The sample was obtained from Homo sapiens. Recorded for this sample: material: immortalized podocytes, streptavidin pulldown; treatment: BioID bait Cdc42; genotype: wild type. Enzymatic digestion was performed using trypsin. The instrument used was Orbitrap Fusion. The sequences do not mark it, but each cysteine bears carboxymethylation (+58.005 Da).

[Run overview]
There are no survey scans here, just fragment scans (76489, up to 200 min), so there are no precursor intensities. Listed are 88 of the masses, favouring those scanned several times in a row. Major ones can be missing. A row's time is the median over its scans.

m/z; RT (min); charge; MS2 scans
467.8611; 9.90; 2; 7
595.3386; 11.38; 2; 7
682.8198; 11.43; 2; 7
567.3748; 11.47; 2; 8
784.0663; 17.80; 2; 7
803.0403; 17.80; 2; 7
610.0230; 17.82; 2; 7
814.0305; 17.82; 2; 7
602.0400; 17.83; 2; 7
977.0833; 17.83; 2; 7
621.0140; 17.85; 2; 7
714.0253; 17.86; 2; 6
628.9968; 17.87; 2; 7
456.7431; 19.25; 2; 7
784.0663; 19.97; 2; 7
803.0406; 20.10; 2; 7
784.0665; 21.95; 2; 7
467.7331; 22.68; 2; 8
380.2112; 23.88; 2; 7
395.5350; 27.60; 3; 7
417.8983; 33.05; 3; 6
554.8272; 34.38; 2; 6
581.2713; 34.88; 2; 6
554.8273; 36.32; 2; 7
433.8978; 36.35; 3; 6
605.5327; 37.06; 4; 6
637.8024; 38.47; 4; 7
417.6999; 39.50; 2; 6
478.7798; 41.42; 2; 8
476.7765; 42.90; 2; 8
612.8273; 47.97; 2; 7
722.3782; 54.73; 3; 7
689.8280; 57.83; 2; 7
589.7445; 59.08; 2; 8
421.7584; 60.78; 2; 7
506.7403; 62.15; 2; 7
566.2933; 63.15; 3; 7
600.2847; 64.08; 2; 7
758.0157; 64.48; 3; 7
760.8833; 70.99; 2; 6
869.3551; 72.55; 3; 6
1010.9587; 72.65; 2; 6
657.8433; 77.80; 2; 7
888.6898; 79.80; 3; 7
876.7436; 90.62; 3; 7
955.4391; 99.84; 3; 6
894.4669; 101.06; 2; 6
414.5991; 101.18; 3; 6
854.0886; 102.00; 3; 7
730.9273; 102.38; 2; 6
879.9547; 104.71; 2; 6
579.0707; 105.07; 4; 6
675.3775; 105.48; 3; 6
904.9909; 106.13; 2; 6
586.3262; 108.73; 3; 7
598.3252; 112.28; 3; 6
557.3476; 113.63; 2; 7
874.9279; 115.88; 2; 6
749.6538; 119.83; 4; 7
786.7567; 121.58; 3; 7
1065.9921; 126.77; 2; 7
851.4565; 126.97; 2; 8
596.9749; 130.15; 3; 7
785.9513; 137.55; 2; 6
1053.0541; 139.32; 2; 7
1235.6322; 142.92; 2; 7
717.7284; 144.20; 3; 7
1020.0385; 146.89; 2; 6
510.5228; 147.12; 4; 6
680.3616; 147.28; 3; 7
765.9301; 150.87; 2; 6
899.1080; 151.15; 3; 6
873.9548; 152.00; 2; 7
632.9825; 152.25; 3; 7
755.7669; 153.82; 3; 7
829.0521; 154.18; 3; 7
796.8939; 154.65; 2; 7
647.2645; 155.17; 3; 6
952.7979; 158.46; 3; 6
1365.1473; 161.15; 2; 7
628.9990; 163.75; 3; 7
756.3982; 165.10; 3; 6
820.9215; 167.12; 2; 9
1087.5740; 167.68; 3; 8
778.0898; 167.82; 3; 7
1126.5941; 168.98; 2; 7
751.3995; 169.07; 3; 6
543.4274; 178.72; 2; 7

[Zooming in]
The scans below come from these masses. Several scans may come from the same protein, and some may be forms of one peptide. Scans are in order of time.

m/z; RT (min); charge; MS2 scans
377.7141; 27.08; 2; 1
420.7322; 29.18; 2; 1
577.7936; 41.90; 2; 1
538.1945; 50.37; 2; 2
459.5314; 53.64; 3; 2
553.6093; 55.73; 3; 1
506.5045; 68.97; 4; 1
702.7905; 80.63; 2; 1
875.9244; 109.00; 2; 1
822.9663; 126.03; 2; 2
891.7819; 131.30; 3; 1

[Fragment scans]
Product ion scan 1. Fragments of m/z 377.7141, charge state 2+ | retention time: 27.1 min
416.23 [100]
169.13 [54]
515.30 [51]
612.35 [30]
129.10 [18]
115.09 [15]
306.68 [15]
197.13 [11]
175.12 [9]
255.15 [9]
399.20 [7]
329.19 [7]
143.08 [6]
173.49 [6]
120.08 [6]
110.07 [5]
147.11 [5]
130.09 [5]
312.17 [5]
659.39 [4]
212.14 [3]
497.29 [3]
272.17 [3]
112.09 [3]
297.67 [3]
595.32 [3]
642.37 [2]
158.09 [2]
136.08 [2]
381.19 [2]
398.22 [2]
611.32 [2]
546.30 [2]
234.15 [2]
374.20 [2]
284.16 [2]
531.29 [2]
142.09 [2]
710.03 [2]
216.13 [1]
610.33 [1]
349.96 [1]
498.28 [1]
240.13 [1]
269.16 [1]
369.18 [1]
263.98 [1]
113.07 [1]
Annotated peaks:
y1 +R: 175.12
y2 +P: 272.17
y3 +G: 329.19
y4 +S: 416.23
y5 +V: 515.30
y6 +P: 612.35
y6 2+: 306.68
b2 +AA: 143.08
b3 +P: 240.13
y1-NH3: 158.09
y2-NH3: 255.15
y3-NH3: 312.17
y4-H2O: 398.22
y4-NH3: 399.20
y5-H2O: 497.29
y6-NH3: 595.32
y6-H2O 2+: 297.67
a2: 115.09
a3: 212.14
internal-PV-CO: 169.13
internal-PV: 197.13
internal-PVS: 284.16
R-NH3 immonium: 112.09
Top hit: AAPVSGPR
Assignment confidence: very high, 99%
Also possible: none found

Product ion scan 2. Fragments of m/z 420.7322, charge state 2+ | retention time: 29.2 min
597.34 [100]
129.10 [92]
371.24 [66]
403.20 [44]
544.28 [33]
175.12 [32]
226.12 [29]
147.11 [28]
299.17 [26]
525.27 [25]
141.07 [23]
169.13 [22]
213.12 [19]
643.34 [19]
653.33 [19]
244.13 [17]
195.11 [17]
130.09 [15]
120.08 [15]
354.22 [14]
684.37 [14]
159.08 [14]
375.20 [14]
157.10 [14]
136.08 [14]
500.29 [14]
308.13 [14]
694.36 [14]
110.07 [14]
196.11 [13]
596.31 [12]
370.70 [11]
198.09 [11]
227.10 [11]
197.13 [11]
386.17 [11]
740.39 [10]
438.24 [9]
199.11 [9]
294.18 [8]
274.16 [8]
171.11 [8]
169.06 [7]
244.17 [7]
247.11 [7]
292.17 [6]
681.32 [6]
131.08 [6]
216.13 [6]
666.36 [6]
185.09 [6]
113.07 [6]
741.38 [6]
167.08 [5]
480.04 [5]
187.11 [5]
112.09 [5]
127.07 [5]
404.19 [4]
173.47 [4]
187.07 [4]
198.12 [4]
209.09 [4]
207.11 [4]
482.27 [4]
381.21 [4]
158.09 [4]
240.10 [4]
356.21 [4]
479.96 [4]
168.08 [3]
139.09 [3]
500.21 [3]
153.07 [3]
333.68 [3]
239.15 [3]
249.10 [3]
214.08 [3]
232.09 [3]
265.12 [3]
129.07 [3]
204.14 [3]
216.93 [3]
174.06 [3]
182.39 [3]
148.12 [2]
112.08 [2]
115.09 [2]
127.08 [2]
Annotated peaks:
y1 +R: 175.12
y3 +PV: 371.24
y4 +E: 500.29
y5 +P: 597.34
y5 2+: 299.17
y6 +S: 684.37
b1 +[+27.9949]-K: 157.10
b2 +S: 244.13
b6: 666.36
y1-NH3: 158.09
y3-NH3: 354.22
y4-H2O: 482.27
y6-H2O 2+: 333.68
b2-H2O: 226.12
b2-NH3: 227.10
a1: 129.10
a2: 216.13
internal-SP-H2O: 167.08
internal-PV-CO: 169.13
internal-SP: 185.09
internal-PV: 197.13
R-NH3 immonium: 112.09
Top hit: [+27.9949]-KSPEPVR
Assignment confidence: moderate, 80%
Also possible: KS[+27.9949]PEPVR (very low, 5%); K[+27.9949]SPEPVR (very low, 5%)
Localization is not certain.

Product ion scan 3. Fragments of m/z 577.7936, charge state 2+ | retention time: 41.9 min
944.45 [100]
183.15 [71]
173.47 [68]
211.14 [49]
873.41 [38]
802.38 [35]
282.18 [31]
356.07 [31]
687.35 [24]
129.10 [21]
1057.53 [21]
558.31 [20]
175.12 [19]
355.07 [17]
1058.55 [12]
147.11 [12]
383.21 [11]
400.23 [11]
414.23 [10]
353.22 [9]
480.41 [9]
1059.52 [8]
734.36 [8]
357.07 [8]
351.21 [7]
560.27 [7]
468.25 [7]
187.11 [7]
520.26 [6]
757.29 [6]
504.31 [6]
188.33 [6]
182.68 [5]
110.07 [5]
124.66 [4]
Annotated peaks:
y1 +R: 175.12
y3 +PQ: 400.23
y5 +SA: 558.31
y6 +E: 687.35
y7 +D: 802.38
y8 +A: 873.41
y9 +A: 944.45
y10 +L: 1057.53
b2 +PL: 211.14
b3 +A: 282.18
b4 +A: 353.22
b5 +D: 468.25
y3-NH3: 383.21
y10-H2O 2+: 520.26
a2: 183.15
Top hit: PLAADESAPQR
Assignment confidence: very high, 99%
Also possible: none found

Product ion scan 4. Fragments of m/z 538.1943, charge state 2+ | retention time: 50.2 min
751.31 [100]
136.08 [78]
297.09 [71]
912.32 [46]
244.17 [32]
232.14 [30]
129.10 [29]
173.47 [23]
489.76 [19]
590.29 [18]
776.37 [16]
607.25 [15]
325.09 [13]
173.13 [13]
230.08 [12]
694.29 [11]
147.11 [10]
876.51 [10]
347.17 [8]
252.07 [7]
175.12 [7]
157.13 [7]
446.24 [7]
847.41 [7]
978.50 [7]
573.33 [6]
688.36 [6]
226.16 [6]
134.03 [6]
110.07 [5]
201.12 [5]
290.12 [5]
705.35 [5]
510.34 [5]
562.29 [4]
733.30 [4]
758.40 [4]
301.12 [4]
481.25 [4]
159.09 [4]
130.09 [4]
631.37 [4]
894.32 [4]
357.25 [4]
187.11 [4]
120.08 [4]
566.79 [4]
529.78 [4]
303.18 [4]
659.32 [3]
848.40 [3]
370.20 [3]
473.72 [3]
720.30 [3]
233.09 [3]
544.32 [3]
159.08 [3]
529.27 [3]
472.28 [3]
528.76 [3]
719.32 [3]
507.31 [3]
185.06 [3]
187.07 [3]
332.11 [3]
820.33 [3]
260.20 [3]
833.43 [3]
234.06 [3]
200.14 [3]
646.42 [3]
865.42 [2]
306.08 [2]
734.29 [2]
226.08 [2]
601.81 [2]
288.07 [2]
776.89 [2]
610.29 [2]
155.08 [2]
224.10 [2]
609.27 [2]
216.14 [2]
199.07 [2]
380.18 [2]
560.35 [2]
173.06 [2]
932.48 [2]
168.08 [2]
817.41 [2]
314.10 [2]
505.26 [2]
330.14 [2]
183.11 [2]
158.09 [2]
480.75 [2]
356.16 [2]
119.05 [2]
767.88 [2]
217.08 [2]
Annotated peaks:
y1 +R: 175.12
y2 +G: 232.14
y3 +D: 347.17
y4 +V: 446.24
y5 +C: 607.25
y6 +S: 694.29
y7 +G: 751.31
y8 +C: 912.32
b2 +YC: 325.09
y1-NH3: 158.09
y3-NH3: 330.14
y7-H2O: 733.30
y8-H2O: 894.32
a2: 297.09
internal-CGS-H2O: 288.07
internal-CGS: 306.08
Y immonium: 136.08
Top hit: YCGSCVDGR
Assignment confidence: very high, 99%
Also possible: none found
Probably mixed in: DGGAWGTEQR, 2+, precursor 538.74. Ions: b2 173.06, b3 230.08, b4 301.12, y2 303.18, y5 590.29, y6 776.37, y7 847.41

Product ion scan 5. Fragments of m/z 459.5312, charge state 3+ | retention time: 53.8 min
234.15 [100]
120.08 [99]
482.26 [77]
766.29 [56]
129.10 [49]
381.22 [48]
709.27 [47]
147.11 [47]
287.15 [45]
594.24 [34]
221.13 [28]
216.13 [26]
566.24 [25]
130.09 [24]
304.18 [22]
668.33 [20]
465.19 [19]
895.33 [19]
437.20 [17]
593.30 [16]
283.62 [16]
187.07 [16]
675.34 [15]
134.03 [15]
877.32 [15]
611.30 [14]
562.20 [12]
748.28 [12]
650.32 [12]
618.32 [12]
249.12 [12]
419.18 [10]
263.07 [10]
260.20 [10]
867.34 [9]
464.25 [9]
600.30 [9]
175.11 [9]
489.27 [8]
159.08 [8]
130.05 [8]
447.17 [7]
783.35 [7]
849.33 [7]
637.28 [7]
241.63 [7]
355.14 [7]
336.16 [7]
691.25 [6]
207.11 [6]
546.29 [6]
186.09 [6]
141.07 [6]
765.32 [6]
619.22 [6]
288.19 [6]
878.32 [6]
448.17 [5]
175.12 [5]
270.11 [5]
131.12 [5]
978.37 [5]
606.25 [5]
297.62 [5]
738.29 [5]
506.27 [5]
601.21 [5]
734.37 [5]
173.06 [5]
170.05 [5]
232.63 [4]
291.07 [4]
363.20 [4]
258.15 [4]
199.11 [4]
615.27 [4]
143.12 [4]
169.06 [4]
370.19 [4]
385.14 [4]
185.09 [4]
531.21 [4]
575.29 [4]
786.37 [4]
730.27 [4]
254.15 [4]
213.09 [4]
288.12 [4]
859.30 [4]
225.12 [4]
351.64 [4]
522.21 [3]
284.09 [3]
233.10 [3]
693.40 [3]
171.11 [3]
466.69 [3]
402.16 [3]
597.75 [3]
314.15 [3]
Annotated peaks:
y1 +K: 147.11
y2 +S: 234.15
y3 +F: 381.22
y4 +T: 482.26
y4 2+: 241.63
y5 +E: 611.30
y6 +G: 668.33
y7 +D: 783.35
y10 2+ +RCE: 615.27
b2 +FR: 304.18
b3 +C: 465.19
b3 2+: 233.10
b4 +E: 594.24
b4 2+: 297.62
b5 +D: 709.27
b5 2+: 355.14
b6 +G: 766.29
b7 +E: 895.33
b7 2+: 448.17
y1-H2O: 129.10
y1-NH3: 130.09
y2-H2O: 216.13
y3-H2O: 363.20
y4-H2O: 464.25
y4-H2O 2+: 232.63
y5-H2O: 593.30
y6-H2O: 650.32
y10-H2O 2+: 606.25
b2-NH3: 287.15
b5-H2O: 691.25
b6-H2O: 748.28
b7-H2O: 877.32
b7-NH3: 878.32
b8-H2O: 978.37
a3: 437.20
a4: 566.24
a6: 738.29
a7: 867.34
internal-GE-CO: 159.08
internal-GE-H2O: 169.06
internal-DG: 173.06
internal-GE: 187.07
internal-TF-CO: 221.13
internal-TF: 249.12
internal-CE-CO: 263.07
internal-GET-H2O: 270.11
internal-GET: 288.12
internal-CE: 291.07
internal-TFS: 336.16
internal-RCED: 562.20
F immonium: 120.08
Top hit: FRCEDGETFSK
Assignment confidence: very high, 99%
Also possible: none found

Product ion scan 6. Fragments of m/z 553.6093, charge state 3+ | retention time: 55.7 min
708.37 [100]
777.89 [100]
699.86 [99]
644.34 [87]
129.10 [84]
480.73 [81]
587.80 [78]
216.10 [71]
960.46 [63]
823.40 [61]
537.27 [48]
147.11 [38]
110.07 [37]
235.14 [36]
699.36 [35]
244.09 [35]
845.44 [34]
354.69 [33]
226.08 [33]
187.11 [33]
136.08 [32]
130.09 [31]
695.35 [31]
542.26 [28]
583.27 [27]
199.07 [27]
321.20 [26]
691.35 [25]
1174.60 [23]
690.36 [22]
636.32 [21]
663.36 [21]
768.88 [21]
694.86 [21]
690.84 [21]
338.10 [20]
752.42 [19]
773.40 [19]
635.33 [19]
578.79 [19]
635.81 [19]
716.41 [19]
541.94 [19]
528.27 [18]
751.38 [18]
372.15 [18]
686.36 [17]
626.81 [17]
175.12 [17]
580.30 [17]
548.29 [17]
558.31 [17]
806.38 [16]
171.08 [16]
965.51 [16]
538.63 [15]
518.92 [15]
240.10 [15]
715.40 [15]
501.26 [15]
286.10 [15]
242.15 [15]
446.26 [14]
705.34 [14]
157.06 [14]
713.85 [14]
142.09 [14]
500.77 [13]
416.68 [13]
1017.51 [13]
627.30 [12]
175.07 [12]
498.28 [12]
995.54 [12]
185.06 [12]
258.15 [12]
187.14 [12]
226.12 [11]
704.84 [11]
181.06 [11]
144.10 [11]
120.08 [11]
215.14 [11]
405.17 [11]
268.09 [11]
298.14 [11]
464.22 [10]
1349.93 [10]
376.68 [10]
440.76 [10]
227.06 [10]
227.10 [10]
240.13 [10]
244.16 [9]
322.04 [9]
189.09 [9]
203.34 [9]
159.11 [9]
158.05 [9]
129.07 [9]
Annotated peaks:
y1 +K: 147.11
y5: 708.37
y5 2+: 354.69
y6 +D: 823.40
y7 +H: 960.46
y7 2+: 480.73
y8 2+ +L: 537.27
y9 +T: 1174.60
y9 2+: 587.80
y10 2+ +L: 644.34
b2 +NE: 244.09
b3 +Q: 372.15
y1-H2O: 129.10
y1-NH3: 130.09
y2-H2O: 258.15
y5-H2O: 690.36
y5-NH3: 691.35
y6-NH3: 806.38
y8-H2O 2+: 528.27
y9-H2O 2+: 578.79
y11-NH3 2+: 699.86
b2-H2O: 226.08
b2-NH3: 227.06
a2: 216.10
internal-LT-CO: 187.14
internal-LT: 215.14
internal-QL: 242.15
H immonium: 110.07
F immonium: 120.08
Top hit: NEQLTLHDERFEK
Assignment confidence: very high, 99%
Also possible: none found

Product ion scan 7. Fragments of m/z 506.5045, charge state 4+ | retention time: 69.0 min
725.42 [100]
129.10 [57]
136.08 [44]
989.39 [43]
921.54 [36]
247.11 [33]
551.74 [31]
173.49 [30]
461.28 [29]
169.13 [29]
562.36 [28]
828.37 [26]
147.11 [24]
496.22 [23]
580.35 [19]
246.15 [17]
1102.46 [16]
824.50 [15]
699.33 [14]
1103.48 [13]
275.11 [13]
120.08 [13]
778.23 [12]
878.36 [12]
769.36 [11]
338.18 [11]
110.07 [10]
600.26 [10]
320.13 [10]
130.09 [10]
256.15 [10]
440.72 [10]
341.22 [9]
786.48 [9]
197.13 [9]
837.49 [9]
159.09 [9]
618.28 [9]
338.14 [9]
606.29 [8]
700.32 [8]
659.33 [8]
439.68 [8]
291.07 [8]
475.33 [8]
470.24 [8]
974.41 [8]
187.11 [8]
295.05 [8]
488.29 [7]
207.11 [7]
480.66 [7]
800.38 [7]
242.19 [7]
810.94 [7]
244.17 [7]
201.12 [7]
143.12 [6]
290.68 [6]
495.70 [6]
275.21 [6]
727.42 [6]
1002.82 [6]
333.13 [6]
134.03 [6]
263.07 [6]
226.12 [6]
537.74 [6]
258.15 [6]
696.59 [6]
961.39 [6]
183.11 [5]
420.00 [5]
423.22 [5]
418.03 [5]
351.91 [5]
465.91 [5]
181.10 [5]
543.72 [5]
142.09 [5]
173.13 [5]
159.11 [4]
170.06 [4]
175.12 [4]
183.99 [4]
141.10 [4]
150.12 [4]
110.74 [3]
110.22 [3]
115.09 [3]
Annotated peaks:
y1 +K: 147.11
y2 +K: 275.21
y4 +SL: 475.33
y4 3+: 159.11
y5 +S: 562.36
y6 +Y: 725.42
y7 +V: 824.50
y8 +P: 921.54
y8 2+: 461.28
y11 3+ +CGQ: 423.22
b2 +IC: 275.11
b5 +EVR: 659.33
b8 +PCG: 974.41
b9 +Q: 1102.46
b9 2+: 551.74
b10 2+ +P: 600.26
y1-H2O: 129.10
y1-NH3: 130.09
a2: 247.11
internal-YSS-H2O: 320.13
internal-YSS: 338.14
Y immonium: 136.08
Top hit: ICEVRPCGQPVYSSLKK
Assignment confidence: very high, 99%
Also possible: none found

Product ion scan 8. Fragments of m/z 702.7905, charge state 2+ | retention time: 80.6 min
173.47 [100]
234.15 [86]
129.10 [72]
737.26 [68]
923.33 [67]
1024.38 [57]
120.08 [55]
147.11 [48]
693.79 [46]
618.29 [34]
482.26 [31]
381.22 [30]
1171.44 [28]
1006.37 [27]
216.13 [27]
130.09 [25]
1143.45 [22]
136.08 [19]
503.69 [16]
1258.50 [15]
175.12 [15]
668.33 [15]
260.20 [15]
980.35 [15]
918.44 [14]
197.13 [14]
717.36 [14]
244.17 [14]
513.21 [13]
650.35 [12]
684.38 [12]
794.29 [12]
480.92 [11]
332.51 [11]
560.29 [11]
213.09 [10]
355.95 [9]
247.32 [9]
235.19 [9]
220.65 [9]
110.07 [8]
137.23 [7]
Against scan 5, the neutral mass is about 27.99 Da heavier. The peaks in common include scan 5's y1, y2, y3, y4 and y6. Moved by the same mass: that scan's b5 to 737.26, b6 to 794.29, b7 to 923.33.
Annotated peaks:
y1 +K: 147.11
y2 +S: 234.15
y3 +F: 381.22
y4 +T: 482.26
y6 +GE: 668.33
b5: 737.26
b6 +G: 794.29
b7 +E: 923.33
b8 +T: 1024.38
b9 +F: 1171.44
y1-H2O: 129.10
y1-NH3: 130.09
y2-H2O: 216.13
b8-H2O: 1006.37
b8-H2O 2+: 503.69
a9: 1143.45
parent-H2O 2+: 693.79
F immonium: 120.08
Top hit: [+27.9949]-FRCEDGETFSK
Assignment confidence: moderate, 70%
Also possible: other (very low, 30%)

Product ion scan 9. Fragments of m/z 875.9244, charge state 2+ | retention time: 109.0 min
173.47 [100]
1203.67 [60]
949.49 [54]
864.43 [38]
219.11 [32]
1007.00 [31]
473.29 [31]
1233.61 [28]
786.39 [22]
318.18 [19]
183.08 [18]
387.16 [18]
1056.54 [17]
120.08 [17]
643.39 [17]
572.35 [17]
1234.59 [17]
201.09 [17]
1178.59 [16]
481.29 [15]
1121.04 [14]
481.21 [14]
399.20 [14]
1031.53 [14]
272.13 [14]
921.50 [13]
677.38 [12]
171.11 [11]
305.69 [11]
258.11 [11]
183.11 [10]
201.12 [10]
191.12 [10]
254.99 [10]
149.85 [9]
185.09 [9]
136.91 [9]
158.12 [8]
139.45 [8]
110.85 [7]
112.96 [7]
Annotated peaks:
y4: 473.29
y5 +V: 572.35
y6 +A: 643.39
y9 +CNL: 1031.53
y11 +SD: 1233.61
b2 +FA: 219.11
b3 +V: 318.18
a2: 191.12
F immonium: 120.08
Top hit: FAVAESDCNLAVALNR
Assignment confidence: high, 90%
Also possible: none found

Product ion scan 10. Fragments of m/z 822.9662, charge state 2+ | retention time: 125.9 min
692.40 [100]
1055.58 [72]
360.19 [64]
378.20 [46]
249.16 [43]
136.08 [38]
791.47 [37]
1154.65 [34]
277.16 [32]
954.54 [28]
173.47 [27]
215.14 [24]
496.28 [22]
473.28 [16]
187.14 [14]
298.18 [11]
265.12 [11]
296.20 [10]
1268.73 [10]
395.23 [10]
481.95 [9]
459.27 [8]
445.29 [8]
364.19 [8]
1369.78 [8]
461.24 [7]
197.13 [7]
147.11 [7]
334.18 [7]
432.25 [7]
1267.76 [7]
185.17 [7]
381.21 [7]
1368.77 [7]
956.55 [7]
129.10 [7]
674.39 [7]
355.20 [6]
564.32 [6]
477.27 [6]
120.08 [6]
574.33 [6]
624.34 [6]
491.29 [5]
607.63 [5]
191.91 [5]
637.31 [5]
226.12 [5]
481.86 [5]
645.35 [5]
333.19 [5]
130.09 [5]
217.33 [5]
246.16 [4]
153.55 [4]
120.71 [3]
Annotated peaks:
y1 +K: 147.11
y3 +TF: 395.23
y4 +T: 496.28
y6 +PV: 692.40
y7 +V: 791.47
y8 +Y: 954.54
y9 +T: 1055.58
y10 +V: 1154.65
b2 +LY: 277.16
b3 +T: 378.20
b4 +L: 491.29
y1-H2O: 129.10
y1-NH3: 130.09
y6-H2O: 674.39
b3-H2O: 360.19
b4-H2O: 473.28
a2: 249.16
internal-TL-CO: 187.14
internal-VP: 197.13
internal-TL: 215.14
internal-YT: 265.12
internal-VPV: 296.20
internal-PVT: 298.18
internal-VTY: 364.19
internal-YVPV: 459.27
internal-TYVP: 461.24
internal-YTLV: 477.27
F immonium: 120.08
Y immonium: 136.08
Top hit: LYTLVTYVPVTTFK
Assignment confidence: very high, 99%
Also possible: none found

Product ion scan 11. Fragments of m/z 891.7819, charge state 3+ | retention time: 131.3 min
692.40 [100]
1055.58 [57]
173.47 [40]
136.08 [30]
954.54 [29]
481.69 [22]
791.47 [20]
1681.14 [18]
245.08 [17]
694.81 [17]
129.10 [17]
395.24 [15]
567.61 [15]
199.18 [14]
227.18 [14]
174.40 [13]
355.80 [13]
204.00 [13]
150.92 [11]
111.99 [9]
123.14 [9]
Against scan 10, this peptide measures about 1028.41 Da heavier. The peaks in common include that scan's y6, y7, y8 and y9.
Annotated peaks:
y6: 692.40
y7 +V: 791.47
y8 +Y: 954.54
y9 +T: 1055.58
y1-H2O: 129.10
b12-H2O 2+: 694.81
internal-ED: 245.08
Y immonium: 136.08
Top hit: NEDEDSPNKLYTLVTYVPVTTFK
Assignment confidence: low, 60%
Also possible: other (low, 40%)

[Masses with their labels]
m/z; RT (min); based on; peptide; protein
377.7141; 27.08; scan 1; AAPVSGPR; LTV1
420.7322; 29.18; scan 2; [+27.9949]-KSPEPVR (site uncertain); CCN1
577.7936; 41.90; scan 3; PLAADESAPQR; LTV1
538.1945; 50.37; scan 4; YCGSCVDGR; CCN1
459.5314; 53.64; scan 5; FRCEDGETFSK; CCN1
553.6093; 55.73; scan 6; NEQLTLHDERFEK; LTV1
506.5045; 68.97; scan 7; ICEVRPCGQPVYSSLKK; CCN1
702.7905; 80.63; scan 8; [+27.9949]-FRCEDGETFSK (uncertain); CCN1, if the peptide is right
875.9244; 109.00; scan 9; FAVAESDCNLAVALNR; RPAP3
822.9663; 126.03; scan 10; LYTLVTYVPVTTFK; RPL31
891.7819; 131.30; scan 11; NEDEDSPNKLYTLVTYVPVTTFK (uncertain); RPL31, if the peptide is right

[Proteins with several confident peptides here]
- Scans 1, 3 and 6: 3 peptides of Protein LTV1 homolog (LTV1, Q96GA3). These scans cover residues 28-38, 128-135 and 253-265 of its 475 residues.
- Scans 2, 4, 5 and 7: 4 peptides of CCN family member 1 (CCN1, O00622). These scans cover residues 266-282, 291-297, 313-321 and 335-345 of its 381 residues. Scan 8 may belong here too.